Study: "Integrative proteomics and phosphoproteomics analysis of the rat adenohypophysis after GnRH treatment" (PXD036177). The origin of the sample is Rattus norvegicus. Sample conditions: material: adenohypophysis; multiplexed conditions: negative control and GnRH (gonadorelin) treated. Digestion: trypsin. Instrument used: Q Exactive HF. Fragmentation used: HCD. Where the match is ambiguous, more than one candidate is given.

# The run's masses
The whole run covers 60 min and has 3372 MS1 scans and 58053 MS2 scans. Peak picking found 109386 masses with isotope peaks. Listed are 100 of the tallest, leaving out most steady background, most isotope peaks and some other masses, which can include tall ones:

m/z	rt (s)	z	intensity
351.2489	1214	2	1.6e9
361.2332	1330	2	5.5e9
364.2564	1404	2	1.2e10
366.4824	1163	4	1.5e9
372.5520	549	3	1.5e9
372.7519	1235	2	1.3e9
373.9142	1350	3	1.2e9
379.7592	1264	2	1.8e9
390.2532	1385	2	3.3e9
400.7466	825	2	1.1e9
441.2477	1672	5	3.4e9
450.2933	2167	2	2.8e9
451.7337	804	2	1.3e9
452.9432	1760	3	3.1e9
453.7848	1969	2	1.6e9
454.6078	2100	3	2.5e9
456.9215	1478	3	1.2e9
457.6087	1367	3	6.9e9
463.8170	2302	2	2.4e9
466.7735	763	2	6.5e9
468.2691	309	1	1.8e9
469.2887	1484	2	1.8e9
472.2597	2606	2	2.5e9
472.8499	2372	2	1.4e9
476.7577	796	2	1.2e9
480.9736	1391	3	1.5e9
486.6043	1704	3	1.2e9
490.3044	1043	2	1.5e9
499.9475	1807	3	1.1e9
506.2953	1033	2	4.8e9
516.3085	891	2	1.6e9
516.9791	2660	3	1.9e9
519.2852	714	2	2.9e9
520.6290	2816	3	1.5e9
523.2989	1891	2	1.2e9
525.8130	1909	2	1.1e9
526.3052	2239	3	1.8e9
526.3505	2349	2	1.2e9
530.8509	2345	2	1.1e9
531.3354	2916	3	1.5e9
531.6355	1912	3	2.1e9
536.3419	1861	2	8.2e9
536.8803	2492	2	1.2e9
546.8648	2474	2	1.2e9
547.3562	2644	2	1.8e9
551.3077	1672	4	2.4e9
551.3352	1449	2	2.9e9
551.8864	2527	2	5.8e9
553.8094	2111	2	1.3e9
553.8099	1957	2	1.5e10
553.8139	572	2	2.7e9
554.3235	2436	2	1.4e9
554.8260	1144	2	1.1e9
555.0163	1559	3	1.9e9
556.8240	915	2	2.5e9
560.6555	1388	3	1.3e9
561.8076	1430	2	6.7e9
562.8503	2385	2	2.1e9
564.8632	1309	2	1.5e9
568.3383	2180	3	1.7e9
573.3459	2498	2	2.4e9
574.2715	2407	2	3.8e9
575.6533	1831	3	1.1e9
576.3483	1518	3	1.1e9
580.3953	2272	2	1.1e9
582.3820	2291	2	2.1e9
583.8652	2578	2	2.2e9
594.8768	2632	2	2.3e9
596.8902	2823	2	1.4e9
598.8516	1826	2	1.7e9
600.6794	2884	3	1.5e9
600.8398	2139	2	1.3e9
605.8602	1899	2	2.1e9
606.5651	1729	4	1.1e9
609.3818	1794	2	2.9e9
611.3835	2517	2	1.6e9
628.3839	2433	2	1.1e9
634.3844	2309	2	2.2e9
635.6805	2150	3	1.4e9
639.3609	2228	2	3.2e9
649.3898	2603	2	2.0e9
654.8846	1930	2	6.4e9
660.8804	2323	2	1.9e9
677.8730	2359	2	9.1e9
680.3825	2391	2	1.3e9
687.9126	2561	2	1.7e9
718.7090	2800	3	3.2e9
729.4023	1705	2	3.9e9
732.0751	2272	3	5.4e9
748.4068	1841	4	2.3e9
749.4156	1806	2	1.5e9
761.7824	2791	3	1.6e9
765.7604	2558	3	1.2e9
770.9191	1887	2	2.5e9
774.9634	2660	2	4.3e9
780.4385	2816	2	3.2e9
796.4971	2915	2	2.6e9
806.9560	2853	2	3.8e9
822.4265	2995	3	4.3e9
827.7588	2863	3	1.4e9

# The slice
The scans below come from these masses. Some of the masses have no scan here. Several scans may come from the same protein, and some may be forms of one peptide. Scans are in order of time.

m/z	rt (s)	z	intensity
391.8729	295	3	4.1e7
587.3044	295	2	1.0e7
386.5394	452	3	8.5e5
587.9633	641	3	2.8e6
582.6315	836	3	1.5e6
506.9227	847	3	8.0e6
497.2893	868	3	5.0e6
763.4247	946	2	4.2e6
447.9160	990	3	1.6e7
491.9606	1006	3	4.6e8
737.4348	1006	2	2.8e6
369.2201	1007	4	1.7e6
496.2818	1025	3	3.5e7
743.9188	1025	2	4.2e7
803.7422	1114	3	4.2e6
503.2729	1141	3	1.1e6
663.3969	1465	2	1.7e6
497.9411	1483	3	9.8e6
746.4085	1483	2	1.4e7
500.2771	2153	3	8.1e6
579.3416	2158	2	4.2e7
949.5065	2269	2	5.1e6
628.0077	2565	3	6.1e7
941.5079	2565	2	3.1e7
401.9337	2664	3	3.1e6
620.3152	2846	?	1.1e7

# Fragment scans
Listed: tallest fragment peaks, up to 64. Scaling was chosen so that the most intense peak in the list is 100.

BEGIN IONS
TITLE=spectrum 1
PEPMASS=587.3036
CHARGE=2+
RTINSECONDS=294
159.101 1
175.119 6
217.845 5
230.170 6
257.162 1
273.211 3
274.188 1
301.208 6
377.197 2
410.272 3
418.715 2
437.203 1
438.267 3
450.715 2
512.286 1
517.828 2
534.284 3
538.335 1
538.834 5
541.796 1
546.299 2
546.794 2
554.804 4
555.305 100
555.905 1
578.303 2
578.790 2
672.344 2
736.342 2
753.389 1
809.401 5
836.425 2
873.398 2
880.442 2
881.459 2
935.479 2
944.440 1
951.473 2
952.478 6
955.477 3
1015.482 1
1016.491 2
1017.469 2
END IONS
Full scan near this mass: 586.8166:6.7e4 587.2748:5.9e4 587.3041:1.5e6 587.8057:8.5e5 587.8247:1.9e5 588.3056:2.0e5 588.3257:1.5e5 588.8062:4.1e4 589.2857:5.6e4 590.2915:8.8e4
Top hit: (tmt)-AHGNSGM(ox)VR (prob. 99%)
From: Large ribosomal subunit protein eL33 (Rpl35a, P04646)
Annotated peaks: 175.119: y1 | 274.188: y2 | 736.342: y7 | 873.398: y8 | 437.203: y8++ | 301.208: b1 | 438.267: b2 | 753.389: b6 | 377.197: b6++ | 450.715: b7++ | 257.162: y2-NH3 | 672.344: y7-CH4SO | 809.401: y8-CH4SO | 836.425: b7-CH4SO | 273.211: a1 | 410.272: a2 | 555.305: parent-CH4SO++ | 578.303: parent-H2O++ | 578.790: parent-NH3++ | 230.170: intact tag

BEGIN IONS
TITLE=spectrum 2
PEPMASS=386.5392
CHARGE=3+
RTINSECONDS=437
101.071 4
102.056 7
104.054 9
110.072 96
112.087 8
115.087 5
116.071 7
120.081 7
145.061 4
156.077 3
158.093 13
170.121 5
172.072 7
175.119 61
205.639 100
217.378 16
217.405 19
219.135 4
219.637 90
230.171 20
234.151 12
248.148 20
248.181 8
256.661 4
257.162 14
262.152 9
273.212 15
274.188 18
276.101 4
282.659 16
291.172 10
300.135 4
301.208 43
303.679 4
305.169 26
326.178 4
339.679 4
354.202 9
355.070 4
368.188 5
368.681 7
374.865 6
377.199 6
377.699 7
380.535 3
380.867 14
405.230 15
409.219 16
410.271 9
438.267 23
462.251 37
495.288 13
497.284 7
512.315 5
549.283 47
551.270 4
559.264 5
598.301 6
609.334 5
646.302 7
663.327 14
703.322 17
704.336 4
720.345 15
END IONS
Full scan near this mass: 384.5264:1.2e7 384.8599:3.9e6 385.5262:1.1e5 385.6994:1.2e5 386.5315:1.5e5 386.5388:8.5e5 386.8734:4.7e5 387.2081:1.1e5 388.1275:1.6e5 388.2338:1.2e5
Against scan 1, this peptide measures about 16.00 Da lighter. Shared peaks include that scan's b1, b2, b6++, y1 and y2. Moved by the same mass: that scan's y7 to 720.345.
Top hit: (tmt)-AHGNSGMVR (prob. 99%)
From: Large ribosomal subunit protein eL33 (Rpl35a, P04646)
Annotated peaks: 175.119: y1 | 274.188: y2 | 405.230: y3 | 462.251: y4 | 549.283: y5 | 663.327: y6 | 720.345: y7 | 301.208: b1 | 438.267: b2 | 219.637: b2++ | 495.288: b3 | 248.148: b3++ | 609.334: b4 | 305.169: b4++ | 377.199: b6++ | 158.093: y1-NH3 | 257.162: y2-NH3 | 646.302: y6-NH3 | 703.322: y7-NH3 | 339.679: b5-H2O++ | 368.188: b6-H2O++ | 368.681: b6-NH3++ | 273.212: a1 | 410.271: a2 | 380.535: parent-H2O+++ | 380.867: parent-NH3+++ | 145.061: int SG | 172.072: int GN | 276.101: int SGM | 104.054: Imm-M | 110.072: Imm-H | 112.087: Imm-R-NH3 | 230.171: intact tag

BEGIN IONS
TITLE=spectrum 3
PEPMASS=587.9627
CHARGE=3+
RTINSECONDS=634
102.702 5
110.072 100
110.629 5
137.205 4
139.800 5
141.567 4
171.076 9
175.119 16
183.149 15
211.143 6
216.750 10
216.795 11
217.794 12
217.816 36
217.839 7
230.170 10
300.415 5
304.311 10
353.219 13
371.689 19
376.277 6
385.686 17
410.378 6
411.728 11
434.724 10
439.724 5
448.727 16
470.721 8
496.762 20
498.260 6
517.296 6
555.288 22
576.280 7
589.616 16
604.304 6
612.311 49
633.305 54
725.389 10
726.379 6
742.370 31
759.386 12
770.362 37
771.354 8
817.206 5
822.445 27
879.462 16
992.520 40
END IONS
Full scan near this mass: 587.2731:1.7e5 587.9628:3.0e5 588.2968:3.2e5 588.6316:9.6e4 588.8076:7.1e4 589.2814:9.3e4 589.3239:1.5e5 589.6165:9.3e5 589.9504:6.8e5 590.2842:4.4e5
Top hit: (tmt)-DGSSGHP(ox)GPIGP(ox)P(ox)GPR (prob. 35%); (tmt)-DGSSGHP(ox)GPIGPP(ox)GP(ox)R (prob. 35%)
From: Collagen alpha-1(III) chain (Col3a1, P13941), if the peptide is right
Annotated peaks under the best match: 175.119: y1 | 555.288: y5 | 612.311: y6 | 725.389: y7 | 822.445: y8 | 411.728: y8++ | 879.462: y9 | 992.520: y10 | 496.762: y10++ | 576.280: b4 | 633.305: b5 | 770.362: b6 | 385.686: b6++ | 470.721: b8++ | 604.304: b11++ | 742.370: a6 | 171.076: int P(ox)G | 183.149: int PI-CO | 211.143: int PI | 110.072: Imm-H | 230.170: intact tag

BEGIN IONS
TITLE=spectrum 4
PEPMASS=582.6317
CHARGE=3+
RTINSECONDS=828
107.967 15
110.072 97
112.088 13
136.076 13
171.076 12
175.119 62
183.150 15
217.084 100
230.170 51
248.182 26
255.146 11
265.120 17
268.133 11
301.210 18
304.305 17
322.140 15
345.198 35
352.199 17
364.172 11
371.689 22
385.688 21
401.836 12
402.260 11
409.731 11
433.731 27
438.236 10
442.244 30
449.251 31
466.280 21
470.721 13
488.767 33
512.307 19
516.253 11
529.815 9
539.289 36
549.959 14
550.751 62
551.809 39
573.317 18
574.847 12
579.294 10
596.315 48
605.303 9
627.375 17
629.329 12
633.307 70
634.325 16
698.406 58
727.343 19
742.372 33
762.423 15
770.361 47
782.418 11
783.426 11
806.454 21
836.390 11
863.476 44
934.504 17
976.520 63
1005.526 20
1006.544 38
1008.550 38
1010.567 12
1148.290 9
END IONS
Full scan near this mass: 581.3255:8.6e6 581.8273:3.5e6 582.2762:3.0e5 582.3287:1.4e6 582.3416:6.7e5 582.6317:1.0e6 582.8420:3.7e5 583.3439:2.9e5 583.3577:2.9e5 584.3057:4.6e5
Top hit: (tmt)-DGSSGHP(ox)GPIGPP(ox)GPR (prob. 75%)
From: Collagen alpha-1(III) chain (Col3a1, P13941), if the peptide is right
Annotated peaks: 175.119: y1 | 442.244: y4 | 539.289: y5 | 596.315: y6 | 806.454: y8 | 863.476: y9 | 976.520: y10 | 488.767: y10++ | 629.329: y13++ | 345.198: b1 | 633.307: b5 | 770.361: b6 | 385.688: b6++ | 470.721: b8++ | 255.146: y2-NH3 | 579.294: y6-NH3 | 742.372: a6 | 438.236: int P(ox)GPIG | 110.072: Imm-H | 112.088: Imm-R-NH3 | 230.170: intact tag

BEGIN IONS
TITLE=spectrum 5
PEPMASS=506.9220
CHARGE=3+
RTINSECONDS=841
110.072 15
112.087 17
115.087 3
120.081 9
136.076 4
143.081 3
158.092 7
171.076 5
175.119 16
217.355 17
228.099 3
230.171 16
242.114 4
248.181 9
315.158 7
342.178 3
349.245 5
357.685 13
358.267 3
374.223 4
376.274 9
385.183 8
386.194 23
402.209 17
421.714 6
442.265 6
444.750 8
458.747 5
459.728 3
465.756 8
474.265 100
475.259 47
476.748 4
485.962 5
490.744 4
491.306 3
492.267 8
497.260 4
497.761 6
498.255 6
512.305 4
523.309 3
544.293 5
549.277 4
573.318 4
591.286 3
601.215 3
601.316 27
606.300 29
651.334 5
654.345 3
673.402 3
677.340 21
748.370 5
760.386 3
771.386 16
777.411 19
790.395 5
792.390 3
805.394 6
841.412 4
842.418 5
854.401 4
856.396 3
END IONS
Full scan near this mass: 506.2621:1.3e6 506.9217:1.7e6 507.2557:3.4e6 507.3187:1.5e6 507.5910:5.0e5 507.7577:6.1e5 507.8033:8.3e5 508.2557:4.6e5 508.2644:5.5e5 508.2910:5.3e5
Top hit: (tmt)-GSP(ox)GGP(ox)GAAGFP(ox)GGR (prob. 75%)
From: Collagen alpha-1(III) chain (Col3a1, P13941), if the peptide is right
Annotated peaks: 175.119: y1 | 402.209: y4 | 549.277: y5 | 606.300: y6 | 677.340: y7 | 748.370: y8 | 805.394: y9 | 459.728: y10++ | 374.223: b2 | 544.293: b4 | 601.316: b5 | 771.386: b7 | 842.418: b8 | 158.092: y1-NH3 | 385.183: y4-NH3 | 573.318: a5 | 228.099: int P(ox)GG | 242.114: int P(ox)GA | 112.087: Imm-R-NH3 | 120.081: Imm-F | 230.171: intact tag

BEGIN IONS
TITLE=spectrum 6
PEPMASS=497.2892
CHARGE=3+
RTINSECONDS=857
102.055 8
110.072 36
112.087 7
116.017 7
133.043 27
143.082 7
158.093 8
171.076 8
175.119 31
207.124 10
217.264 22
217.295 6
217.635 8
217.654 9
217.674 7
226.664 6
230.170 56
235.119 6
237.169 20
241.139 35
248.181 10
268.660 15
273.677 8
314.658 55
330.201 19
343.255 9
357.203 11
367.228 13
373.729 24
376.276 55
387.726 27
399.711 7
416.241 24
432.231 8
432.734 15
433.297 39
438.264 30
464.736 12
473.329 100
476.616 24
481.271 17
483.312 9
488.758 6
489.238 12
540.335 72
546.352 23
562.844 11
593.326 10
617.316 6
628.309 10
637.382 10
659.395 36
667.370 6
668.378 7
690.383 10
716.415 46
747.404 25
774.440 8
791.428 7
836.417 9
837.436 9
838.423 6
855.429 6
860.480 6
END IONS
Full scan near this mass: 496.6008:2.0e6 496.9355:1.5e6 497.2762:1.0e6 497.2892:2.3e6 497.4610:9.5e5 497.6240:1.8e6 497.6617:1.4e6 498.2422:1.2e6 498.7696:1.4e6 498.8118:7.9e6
Top hit: (tmt)-GPVGPHGP(ox)P(ox)GK(tmt) (prob. 90%)
From: Collagen alpha-1(III) chain (Col3a1, P13941)
Annotated peaks: 376.276: y1 | 433.297: y2 | 546.352: y3 | 273.677: y3++ | 659.395: y4 | 330.201: y4++ | 716.415: y5 | 483.312: b3 | 540.335: b4 | 637.382: b5 | 774.440: b6 | 387.726: b6++ | 416.241: b7++ | 110.072: Imm-H | 230.170: intact tag

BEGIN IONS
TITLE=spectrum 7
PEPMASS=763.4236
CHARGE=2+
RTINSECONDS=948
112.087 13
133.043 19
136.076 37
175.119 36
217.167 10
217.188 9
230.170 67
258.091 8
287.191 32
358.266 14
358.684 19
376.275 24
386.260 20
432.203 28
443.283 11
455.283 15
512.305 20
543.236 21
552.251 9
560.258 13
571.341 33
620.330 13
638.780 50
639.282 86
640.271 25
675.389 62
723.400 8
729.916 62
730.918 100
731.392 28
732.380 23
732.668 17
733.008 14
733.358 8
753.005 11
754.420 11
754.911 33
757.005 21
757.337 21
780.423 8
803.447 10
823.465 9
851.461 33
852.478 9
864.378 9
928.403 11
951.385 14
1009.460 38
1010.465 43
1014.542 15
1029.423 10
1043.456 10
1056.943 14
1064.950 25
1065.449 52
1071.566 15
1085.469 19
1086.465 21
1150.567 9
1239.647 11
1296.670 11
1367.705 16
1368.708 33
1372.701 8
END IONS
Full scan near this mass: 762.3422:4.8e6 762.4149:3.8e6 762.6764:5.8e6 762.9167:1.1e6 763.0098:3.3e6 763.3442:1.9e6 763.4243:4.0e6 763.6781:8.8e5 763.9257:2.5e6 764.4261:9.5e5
Top hit: (tmt)-GPAGPNGAP(ox)GEK(tmt) (prob. 70%)
From: Collagen alpha-1(III) chain (Col3a1, P13941), if the peptide is right
Annotated peaks: 376.275: y1 | 675.389: y4 | 803.447: y6 | 1014.542: y8 | 1071.566: y9 | 1239.647: y11 | 620.330: y11++ | 287.191: b1 | 455.283: b3 | 512.305: b4 | 723.400: b6 | 780.423: b7 | 851.461: b8 | 1150.567: b11 | 358.266: y1-H2O | 823.465: a8 | 754.420: parent-H2O++ | 754.911: parent-NH3++ | 230.170: intact tag

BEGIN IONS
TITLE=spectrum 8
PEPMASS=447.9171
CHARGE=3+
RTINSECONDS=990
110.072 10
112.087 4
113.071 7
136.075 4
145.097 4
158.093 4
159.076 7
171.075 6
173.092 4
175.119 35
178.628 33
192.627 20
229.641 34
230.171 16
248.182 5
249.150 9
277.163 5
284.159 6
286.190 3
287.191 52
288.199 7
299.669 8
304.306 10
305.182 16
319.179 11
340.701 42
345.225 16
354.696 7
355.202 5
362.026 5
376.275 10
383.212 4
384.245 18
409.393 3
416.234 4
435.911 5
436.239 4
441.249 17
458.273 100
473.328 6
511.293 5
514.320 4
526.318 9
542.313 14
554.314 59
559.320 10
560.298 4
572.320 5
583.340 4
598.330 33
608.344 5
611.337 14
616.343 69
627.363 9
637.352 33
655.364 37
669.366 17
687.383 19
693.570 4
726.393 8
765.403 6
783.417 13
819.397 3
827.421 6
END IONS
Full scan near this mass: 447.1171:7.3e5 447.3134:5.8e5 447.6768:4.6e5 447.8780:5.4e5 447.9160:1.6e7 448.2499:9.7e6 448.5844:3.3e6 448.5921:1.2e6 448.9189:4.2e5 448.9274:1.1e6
Top hit: (tmt)-GPP(ox)GTAGTP(ox)GLR (prob. 75%)
From: Collagen alpha-1(III) chain (Col3a1, P13941), if the peptide is right
Annotated peaks: 175.119: y1 | 345.225: y3 | 458.273: y4 | 229.641: y4++ | 559.320: y5 | 616.343: y6 | 687.383: y7 | 287.191: b1 | 384.245: b2 | 554.314: b4 | 655.364: b5 | 726.393: b6 | 783.417: b7 | 158.093: y1-NH3 | 441.249: y4-NH3 | 598.330: y6-H2O | 299.669: y6-H2O++ | 669.366: y7-H2O | 637.352: b5-H2O | 765.403: b7-H2O | 526.318: a4 | 627.363: a5 | 145.097: int TA-CO | 159.076: int GT | 171.075: int P(ox)G | 173.092: int TA | 284.159: int P(ox)GL | 112.087: Imm-R-NH3 | 230.171: intact tag

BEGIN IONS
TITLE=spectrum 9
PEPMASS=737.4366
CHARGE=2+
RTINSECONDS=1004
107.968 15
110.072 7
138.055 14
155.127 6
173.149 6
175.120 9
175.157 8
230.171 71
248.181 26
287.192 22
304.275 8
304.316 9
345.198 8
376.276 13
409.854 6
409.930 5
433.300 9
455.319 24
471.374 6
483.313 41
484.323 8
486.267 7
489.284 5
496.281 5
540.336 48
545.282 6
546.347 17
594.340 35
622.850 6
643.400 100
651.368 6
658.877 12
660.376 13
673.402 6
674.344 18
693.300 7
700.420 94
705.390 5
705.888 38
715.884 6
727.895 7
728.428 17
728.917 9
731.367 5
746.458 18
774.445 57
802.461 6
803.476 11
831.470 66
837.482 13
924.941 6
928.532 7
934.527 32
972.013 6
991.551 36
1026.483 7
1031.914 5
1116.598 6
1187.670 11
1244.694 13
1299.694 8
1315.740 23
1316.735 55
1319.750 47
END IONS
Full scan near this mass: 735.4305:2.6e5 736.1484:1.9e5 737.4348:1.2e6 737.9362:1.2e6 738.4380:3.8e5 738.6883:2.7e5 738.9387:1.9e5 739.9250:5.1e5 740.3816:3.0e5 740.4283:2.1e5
Against scan 6, this peptide measures about 15.99 Da lighter. The peaks in common include scan 6's b3, b4, b6, y1, y2 and y3. Shifted by that mass: that scan's y4 to 643.400, y5 to 700.420.
Top hit: (tmt)-GPVGPHGPP(ox)GK(tmt) (prob. 90%)
From: Collagen alpha-1(III) chain (Col3a1, P13941)
Annotated peaks: 376.276: y1 | 433.300: y2 | 546.347: y3 | 643.400: y4 | 700.420: y5 | 837.482: y6 | 934.527: y7 | 991.551: y8 | 496.281: y8++ | 1187.670: y10 | 594.340: y10++ | 287.192: b1 | 483.313: b3 | 540.336: b4 | 774.445: b6 | 831.470: b7 | 928.532: b8 | 455.319: a3 | 746.458: a6 | 803.476: a7 | 728.428: parent-H2O++ | 728.917: parent-NH3++ | 545.282: int PVGPHG | 110.072: Imm-H | 230.171: intact tag

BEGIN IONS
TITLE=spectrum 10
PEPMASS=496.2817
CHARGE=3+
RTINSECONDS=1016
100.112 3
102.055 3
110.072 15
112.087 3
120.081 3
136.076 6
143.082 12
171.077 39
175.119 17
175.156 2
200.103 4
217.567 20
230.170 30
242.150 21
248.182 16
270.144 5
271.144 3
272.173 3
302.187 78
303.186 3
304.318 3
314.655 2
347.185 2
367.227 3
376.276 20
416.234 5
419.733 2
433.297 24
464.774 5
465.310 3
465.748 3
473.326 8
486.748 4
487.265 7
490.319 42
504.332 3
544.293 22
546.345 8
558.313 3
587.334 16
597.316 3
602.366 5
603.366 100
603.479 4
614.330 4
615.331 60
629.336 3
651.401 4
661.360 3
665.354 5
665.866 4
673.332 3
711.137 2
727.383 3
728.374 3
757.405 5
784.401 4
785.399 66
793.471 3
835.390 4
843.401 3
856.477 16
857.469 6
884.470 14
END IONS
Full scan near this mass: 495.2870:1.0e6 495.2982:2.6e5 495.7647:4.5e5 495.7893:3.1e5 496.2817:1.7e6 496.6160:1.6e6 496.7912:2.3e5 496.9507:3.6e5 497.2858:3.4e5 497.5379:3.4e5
Top hit: (tmt)-GEAGAP(ox)GVP(ox)GGK(tmt) (prob. 90%)
From: Collagen alpha-1(III) chain (Col3a1, P13941)
Annotated peaks: 376.276: y1 | 433.297: y2 | 490.319: y3 | 603.366: y4 | 302.187: y4++ | 416.234: b2 | 544.293: b4 | 615.331: b5 | 728.374: b6 | 785.399: b7 | 884.470: b8 | 597.316: b5-H2O | 587.334: a5 | 757.405: a7 | 856.477: a8 | 143.082: int P(ox)G-CO | 171.077: int P(ox)G | 200.103: int AGA | 270.144: int P(ox)GV | 102.055: Imm-E | 230.170: intact tag

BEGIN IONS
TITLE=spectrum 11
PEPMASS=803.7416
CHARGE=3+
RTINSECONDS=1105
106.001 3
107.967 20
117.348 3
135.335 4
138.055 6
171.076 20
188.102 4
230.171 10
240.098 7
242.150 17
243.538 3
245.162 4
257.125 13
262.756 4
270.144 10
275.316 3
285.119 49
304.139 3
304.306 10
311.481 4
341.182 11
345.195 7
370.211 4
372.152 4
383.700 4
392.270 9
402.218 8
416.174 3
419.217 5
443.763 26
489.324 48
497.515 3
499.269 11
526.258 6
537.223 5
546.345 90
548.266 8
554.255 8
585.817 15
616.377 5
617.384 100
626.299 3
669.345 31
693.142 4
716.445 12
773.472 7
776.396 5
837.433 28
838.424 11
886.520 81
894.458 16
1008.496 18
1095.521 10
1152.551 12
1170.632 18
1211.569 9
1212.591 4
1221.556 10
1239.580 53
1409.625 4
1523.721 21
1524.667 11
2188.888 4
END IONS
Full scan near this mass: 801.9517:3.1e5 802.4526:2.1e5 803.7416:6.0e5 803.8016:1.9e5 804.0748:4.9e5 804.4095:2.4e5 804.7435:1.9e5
Top hit: (tmt)-DGPP(ox)GPAGNSGSP(ox)GNP(ox)GVAGP(ox)K(tmt) (prob. 75%)
From: Collagen alpha-1(III) chain (Col3a1, P13941), if the peptide is right
Annotated peaks: 489.324: y2 | 245.162: y2++ | 546.345: y3 | 617.384: y4 | 716.445: y5 | 773.472: y6 | 886.520: y7 | 443.763: y7++ | 1170.632: y10 | 585.817: y10++ | 345.195: b1 | 402.218: b2 | 499.269: b3 | 669.345: b5 | 837.433: b7 | 894.458: b8 | 1008.496: b9 | 1095.521: b10 | 1152.551: b11 | 1239.580: b12 | 1221.556: b12-H2O | 171.076: int P(ox)G | 270.144: int P(ox)GV | 285.119: int P(ox)GN | 341.182: int P(ox)GVA | 372.152: int SP(ox)GN | 554.255: int P(ox)GNP(ox)GV | 230.171: intact tag

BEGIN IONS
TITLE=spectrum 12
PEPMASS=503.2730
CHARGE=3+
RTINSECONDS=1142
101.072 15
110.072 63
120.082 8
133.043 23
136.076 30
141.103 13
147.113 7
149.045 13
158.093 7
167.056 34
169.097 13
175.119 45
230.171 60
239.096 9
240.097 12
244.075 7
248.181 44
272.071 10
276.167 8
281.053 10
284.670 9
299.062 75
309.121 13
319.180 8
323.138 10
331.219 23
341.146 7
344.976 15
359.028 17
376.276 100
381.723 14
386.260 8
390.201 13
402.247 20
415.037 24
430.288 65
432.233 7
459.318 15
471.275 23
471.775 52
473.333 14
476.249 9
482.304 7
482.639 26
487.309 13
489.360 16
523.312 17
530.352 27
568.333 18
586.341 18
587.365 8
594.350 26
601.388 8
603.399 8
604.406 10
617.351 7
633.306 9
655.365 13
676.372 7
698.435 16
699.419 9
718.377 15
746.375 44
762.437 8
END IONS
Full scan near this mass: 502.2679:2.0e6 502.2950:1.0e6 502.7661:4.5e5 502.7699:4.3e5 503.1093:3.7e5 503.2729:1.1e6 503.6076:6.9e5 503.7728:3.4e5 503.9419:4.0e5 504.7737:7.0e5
Top hit: (tmt)-ATPSC(cam)PAAM(ox)K(tmt) (prob. 98%)
From: Transmembrane protein 214 (Tmem214, A1L1L2)
Annotated peaks: 376.276: y1 | 523.312: y2 | 594.350: y3 | 762.437: y5 | 381.723: y5++ | 586.341: b4 | 746.375: b5 | 530.352: y3-CH4SO | 601.388: y4-CH4SO | 568.333: b4-H2O | 718.377: a5 | 133.043: Imm-C(cam) | 230.171: intact tag

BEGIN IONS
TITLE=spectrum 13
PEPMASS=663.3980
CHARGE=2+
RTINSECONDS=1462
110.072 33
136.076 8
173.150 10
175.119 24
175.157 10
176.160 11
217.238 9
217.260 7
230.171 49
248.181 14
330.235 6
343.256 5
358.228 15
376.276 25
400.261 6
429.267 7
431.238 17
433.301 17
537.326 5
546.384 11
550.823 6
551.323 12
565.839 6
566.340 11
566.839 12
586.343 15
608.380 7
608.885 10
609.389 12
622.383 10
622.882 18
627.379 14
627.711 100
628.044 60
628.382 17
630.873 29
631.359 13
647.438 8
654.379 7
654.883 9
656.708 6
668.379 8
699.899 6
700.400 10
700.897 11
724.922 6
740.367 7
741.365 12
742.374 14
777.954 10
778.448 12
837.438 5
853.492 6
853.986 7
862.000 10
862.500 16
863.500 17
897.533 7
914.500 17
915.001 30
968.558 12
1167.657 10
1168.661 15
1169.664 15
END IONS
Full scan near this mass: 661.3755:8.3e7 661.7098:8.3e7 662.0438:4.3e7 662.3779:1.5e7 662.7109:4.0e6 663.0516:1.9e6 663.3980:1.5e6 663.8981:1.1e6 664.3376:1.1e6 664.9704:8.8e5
Top hit: (tmt)-QASYGTIK(tmt) (prob. 90%)
From: Kidney mitochondrial carrier protein 1 (Slc25a30, Q5PQM9)
Annotated peaks: 376.276: y1 | 647.438: y4 | 897.533: y6 | 968.558: y7 | 358.228: b1 | 429.267: b2 | 837.438: b6 | 330.235: a1 | 654.379: parent-H2O++ | 654.883: parent-NH3++ | 136.076: Imm-Y | 230.171: intact tag

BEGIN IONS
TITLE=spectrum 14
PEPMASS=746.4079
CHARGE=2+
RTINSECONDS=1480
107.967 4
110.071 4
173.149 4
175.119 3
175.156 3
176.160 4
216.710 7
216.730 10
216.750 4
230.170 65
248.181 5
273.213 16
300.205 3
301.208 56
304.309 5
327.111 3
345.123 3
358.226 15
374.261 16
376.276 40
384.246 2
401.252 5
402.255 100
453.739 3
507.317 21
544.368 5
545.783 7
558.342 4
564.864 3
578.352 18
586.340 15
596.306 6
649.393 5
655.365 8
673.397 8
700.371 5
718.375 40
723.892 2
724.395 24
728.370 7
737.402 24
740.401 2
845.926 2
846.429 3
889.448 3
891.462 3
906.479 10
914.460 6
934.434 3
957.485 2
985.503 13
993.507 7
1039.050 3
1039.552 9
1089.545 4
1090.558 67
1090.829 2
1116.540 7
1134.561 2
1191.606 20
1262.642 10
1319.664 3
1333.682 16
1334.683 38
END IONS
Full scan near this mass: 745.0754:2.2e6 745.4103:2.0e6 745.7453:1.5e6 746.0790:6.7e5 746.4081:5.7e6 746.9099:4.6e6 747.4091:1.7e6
Relative to scan 12, the neutral mass is about 16.00 Da lighter. Shared peaks include that scan's b4 and y1. Moved by the same mass: scan 12's y2 to 507.317, y3 to 578.352.
Top hit: (tmt)-ATPSC(cam)PAAMK(tmt) (prob. 99%)
From: Transmembrane protein 214 (Tmem214, A1L1L2)
Annotated peaks: 376.276: y1 | 507.317: y2 | 578.352: y3 | 649.393: y4 | 906.479: y6 | 453.739: y6++ | 993.507: y7 | 1090.558: y8 | 545.783: y8++ | 1191.606: y9 | 596.306: y9++ | 301.208: b1 | 402.255: b2 | 586.340: b4 | 914.460: b7 | 985.503: b8 | 1116.540: b9 | 889.448: y6-NH3 | 384.246: b2-H2O | 273.213: a1 | 374.261: a2 | 558.342: a4 | 737.402: parent-H2O++ | 327.111: int PSC(cam)-H2O | 345.123: int PSC(cam) | 230.170: intact tag

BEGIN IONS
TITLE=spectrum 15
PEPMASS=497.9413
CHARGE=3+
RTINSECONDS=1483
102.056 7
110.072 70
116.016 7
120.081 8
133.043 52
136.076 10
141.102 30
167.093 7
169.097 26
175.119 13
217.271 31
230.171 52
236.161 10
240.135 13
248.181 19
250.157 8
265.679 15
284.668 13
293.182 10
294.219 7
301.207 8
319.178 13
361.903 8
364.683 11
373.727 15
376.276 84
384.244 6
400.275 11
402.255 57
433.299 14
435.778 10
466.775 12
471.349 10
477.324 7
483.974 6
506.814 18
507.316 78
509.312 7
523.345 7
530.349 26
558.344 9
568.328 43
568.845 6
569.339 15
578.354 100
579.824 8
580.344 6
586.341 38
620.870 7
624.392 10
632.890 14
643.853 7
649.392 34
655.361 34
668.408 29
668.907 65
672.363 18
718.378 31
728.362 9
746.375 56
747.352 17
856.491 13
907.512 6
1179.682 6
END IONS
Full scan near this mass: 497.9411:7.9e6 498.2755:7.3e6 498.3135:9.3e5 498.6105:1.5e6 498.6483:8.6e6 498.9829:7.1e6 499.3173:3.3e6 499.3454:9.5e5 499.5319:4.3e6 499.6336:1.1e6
The same neutral mass as scan 14, at another charge and at about the same time. Recurring here: that scan's b1, b2, b4, y1, y2, y3 and y4.
Top hit: (tmt)-ATPSC(cam)PAAMK(tmt) (prob. 99%)
From: Transmembrane protein 214 (Tmem214, A1L1L2)
Annotated peaks: 376.276: y1 | 507.316: y2 | 578.354: y3 | 649.392: y4 | 373.727: y5++ | 301.207: b1 | 402.255: b2 | 586.341: b4 | 746.375: b5 | 384.244: b2-H2O | 568.328: b4-H2O | 728.362: b5-H2O | 558.344: a4 | 718.378: a5 | 240.135: int PAA | 133.043: Imm-C(cam) | 230.171: intact tag

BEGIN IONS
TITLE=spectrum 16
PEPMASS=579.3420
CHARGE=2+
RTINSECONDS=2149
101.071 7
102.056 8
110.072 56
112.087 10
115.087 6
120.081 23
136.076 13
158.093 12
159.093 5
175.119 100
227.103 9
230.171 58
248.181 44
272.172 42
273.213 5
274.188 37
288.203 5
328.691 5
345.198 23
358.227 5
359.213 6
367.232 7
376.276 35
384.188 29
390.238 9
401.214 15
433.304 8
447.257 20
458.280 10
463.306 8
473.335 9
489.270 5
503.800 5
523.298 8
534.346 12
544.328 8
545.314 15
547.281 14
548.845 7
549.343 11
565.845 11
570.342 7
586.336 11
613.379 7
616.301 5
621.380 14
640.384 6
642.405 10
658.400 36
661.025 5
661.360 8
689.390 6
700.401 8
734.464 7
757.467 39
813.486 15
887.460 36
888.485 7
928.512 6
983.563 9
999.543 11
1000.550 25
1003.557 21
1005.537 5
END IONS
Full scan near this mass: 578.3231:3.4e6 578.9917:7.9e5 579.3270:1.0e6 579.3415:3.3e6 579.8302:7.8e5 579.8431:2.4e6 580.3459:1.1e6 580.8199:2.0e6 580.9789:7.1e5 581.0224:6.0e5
Top hit: (tmt)-DLSLVPER (prob. 99%)
From: Tubulin-specific chaperone C (Tbcc, M0R7S2)
Annotated peaks: 175.119: y1 | 401.214: y3 | 700.401: y6 | 813.486: y7 | 345.198: b1 | 458.280: b2 | 545.314: b3 | 658.400: b4 | 757.467: b5 | 983.563: b7 | 158.093: y1-NH3 | 384.188: y3-NH3 | 640.384: b4-H2O | 570.342: parent-H2O++ | 102.056: Imm-E | 112.087: Imm-R-NH3 | 230.171: intact tag

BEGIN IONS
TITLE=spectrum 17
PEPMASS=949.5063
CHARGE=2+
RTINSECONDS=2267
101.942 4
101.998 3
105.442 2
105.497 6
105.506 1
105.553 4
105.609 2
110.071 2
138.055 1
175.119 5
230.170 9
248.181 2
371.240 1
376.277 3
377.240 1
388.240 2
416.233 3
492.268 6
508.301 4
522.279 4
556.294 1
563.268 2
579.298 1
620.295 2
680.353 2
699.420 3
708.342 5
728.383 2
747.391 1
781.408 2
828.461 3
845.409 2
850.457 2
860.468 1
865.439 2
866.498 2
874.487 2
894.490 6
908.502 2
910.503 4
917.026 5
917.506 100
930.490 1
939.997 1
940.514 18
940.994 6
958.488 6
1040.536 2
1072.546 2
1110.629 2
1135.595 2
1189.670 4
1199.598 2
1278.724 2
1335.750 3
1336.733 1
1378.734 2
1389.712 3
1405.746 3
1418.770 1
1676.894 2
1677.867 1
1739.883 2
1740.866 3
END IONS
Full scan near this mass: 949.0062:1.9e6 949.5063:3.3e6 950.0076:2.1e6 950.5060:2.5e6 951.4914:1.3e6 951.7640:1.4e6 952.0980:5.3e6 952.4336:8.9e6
Top hit: (tmt)-GEM(ox)GPAGIP(ox)GAP(ox)GLLGAR (prob. 40%)
From: Collagen alpha-1(III) chain (Col3a1, P13941), if the peptide is right
Annotated peaks: 175.119: y1 | 699.420: y7 | 940.514: y10 | 1110.629: y12 | 1278.724: y14 | 1335.750: y15 | 416.233: b2 | 563.268: b3 | 620.295: b4 | 845.409: b7 | 958.488: b8 | 1199.598: b11 | 1418.770: y16-CH4SO | 556.294: b4-CH4SO | 781.408: b7-CH4SO | 894.490: b8-CH4SO | 1135.595: b11-CH4SO | 388.240: a2 | 930.490: a8 | 917.506: parent-CH4SO++ | 940.994: parent-NH3++ | 230.170: intact tag

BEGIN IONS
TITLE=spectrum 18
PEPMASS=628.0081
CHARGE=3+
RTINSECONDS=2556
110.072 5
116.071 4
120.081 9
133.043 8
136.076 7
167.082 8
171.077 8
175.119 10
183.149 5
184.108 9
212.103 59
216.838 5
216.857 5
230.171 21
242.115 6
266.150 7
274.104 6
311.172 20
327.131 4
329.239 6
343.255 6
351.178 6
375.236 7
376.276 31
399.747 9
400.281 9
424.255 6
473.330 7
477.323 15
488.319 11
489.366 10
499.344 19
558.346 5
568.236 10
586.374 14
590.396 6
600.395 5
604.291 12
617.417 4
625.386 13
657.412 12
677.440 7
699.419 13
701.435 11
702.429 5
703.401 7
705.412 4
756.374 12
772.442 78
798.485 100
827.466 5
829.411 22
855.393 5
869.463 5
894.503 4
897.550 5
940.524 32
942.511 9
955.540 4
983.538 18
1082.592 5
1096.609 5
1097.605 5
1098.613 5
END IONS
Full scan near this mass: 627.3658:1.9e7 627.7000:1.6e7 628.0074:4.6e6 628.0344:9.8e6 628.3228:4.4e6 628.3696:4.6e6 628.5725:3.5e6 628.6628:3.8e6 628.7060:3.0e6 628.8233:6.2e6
Top hit: (tmt)-GEMGPAGIP(ox)GAP(ox)GLLGAR (prob. 40%)
From: Collagen alpha-1(III) chain (Col3a1, P13941), if the peptide is right
Annotated peaks: 175.119: y1 | 586.374: y6 | 699.419: y7 | 827.466: y9 | 940.524: y10 | 604.291: b4 | 829.411: b7 | 230.171: intact tag

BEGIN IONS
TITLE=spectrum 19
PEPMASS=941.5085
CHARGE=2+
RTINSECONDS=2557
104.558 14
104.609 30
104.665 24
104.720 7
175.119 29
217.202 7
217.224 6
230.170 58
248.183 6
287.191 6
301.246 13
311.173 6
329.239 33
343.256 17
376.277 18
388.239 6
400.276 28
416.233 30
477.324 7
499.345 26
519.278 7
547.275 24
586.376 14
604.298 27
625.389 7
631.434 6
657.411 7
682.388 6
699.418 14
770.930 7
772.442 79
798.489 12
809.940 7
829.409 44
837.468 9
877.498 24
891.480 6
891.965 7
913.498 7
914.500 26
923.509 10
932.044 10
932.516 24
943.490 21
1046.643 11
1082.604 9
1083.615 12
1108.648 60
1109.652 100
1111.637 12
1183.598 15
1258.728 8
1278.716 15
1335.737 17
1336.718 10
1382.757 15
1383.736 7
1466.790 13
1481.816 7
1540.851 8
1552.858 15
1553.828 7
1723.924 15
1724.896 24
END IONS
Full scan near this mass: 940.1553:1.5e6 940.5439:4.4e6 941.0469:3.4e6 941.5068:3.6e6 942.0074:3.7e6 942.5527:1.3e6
Top hit: (tmt)-GEMGPAGIP(ox)GAP(ox)GLLGAR (prob. 40%)
From: Collagen alpha-1(III) chain (Col3a1, P13941), if the peptide is right
Annotated peaks: 175.119: y1 | 699.418: y7 | 1278.716: y14 | 1335.737: y15 | 1466.790: y16 | 287.191: b1 | 416.233: b2 | 547.275: b3 | 604.298: b4 | 829.409: b7 | 1183.598: b11 | 682.388: y7-NH3 | 388.239: a2 | 519.278: a3 | 230.170: intact tag

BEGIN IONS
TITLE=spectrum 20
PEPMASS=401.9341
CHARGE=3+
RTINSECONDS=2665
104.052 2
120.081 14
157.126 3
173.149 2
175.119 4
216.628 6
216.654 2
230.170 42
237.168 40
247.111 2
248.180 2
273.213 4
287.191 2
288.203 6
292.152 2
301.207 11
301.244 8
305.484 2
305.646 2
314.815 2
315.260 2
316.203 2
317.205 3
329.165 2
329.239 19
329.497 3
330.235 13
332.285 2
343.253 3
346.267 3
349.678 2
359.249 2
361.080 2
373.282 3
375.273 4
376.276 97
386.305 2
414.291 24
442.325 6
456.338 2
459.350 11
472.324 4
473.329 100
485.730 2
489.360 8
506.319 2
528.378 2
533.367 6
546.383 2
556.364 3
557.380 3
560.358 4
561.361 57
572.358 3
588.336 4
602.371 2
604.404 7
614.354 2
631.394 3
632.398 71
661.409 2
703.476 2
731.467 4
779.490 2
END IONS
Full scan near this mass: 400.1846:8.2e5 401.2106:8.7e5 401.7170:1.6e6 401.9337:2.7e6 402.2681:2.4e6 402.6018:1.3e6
Top hit: (tmt)-ALFAVPK(tmt) (prob. 80%)
From: Cleavage and polyadenylation specificity factor subunit 5 (Nudt21, Q4KM65), if the peptide is right
Annotated peaks: 376.276: y1 | 473.329: y2 | 237.168: y2++ | 301.207: b1 | 414.291: b2 | 561.361: b3 | 632.398: b4 | 731.467: b5 | 359.249: y1-NH3 | 273.213: a1 | 533.367: a3 | 604.404: a4 | 703.476: a5 | 120.081: Imm-F | 230.170: intact tag

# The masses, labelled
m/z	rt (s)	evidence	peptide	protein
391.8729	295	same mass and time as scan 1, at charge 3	(tmt)-AHGNSGM(ox)VR	Rpl35a
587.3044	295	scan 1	(tmt)-AHGNSGM(ox)VR	Rpl35a
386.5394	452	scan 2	(tmt)-AHGNSGMVR	Rpl35a
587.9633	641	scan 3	(tmt)-DGSSGHP(ox)GPIGP(ox)P(ox)GPR (only a guess)	Col3a1, if the peptide is right
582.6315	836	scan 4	(tmt)-DGSSGHP(ox)GPIGPP(ox)GPR (uncertain)	Col3a1, if the peptide is right
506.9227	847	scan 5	(tmt)-GSP(ox)GGP(ox)GAAGFP(ox)GGR (uncertain)	Col3a1, if the peptide is right
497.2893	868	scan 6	(tmt)-GPVGPHGP(ox)P(ox)GK(tmt)	Col3a1
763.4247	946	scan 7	(tmt)-GPAGPNGAP(ox)GEK(tmt) (uncertain)	Col3a1, if the peptide is right
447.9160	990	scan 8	(tmt)-GPP(ox)GTAGTP(ox)GLR (uncertain)	Col3a1, if the peptide is right
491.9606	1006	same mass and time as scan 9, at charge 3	(tmt)-GPVGPHGPP(ox)GK(tmt)	Col3a1
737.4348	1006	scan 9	(tmt)-GPVGPHGPP(ox)GK(tmt)	Col3a1
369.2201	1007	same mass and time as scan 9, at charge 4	(tmt)-GPVGPHGPP(ox)GK(tmt)	Col3a1
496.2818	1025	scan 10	(tmt)-GEAGAP(ox)GVP(ox)GGK(tmt)	Col3a1
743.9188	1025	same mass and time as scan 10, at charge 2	(tmt)-GEAGAP(ox)GVP(ox)GGK(tmt)	Col3a1
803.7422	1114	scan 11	(tmt)-DGPP(ox)GPAGNSGSP(ox)GNP(ox)GVAGP(ox)K(tmt) (uncertain)	Col3a1, if the peptide is right
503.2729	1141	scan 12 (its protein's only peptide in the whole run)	(tmt)-ATPSC(cam)PAAM(ox)K(tmt)	Tmem214 (rests on one peptide)
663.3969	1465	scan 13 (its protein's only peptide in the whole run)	(tmt)-QASYGTIK(tmt)	Slc25a30 (rests on one peptide)
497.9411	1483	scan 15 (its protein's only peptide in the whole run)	(tmt)-ATPSC(cam)PAAMK(tmt)	Tmem214 (rests on one peptide)
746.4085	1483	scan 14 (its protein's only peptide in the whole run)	(tmt)-ATPSC(cam)PAAMK(tmt)	Tmem214 (rests on one peptide)
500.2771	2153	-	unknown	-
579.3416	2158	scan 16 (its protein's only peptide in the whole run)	(tmt)-DLSLVPER	Tbcc (rests on one peptide)
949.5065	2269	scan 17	(tmt)-GEM(ox)GPAGIP(ox)GAP(ox)GLLGAR (only a guess)	Col3a1, if the peptide is right
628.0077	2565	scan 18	(tmt)-GEMGPAGIP(ox)GAP(ox)GLLGAR (only a guess)	Col3a1, if the peptide is right
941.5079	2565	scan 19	(tmt)-GEMGPAGIP(ox)GAP(ox)GLLGAR (only a guess)	Col3a1, if the peptide is right
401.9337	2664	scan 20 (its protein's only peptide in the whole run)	(tmt)-ALFAVPK(tmt) (uncertain)	Nudt21, if the peptide is right (rests on one peptide)
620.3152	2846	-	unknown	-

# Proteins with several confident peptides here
- Scans 6, 9 and 10: 2 peptides of Collagen alpha-1(III) chain (Col3a1, P13941). These scans cover residues 662-673 and 1139-1149 of its 1463 residues. Scans 3, 4, 5, 7, 8, 11, 17, 18 and 19 may belong here too.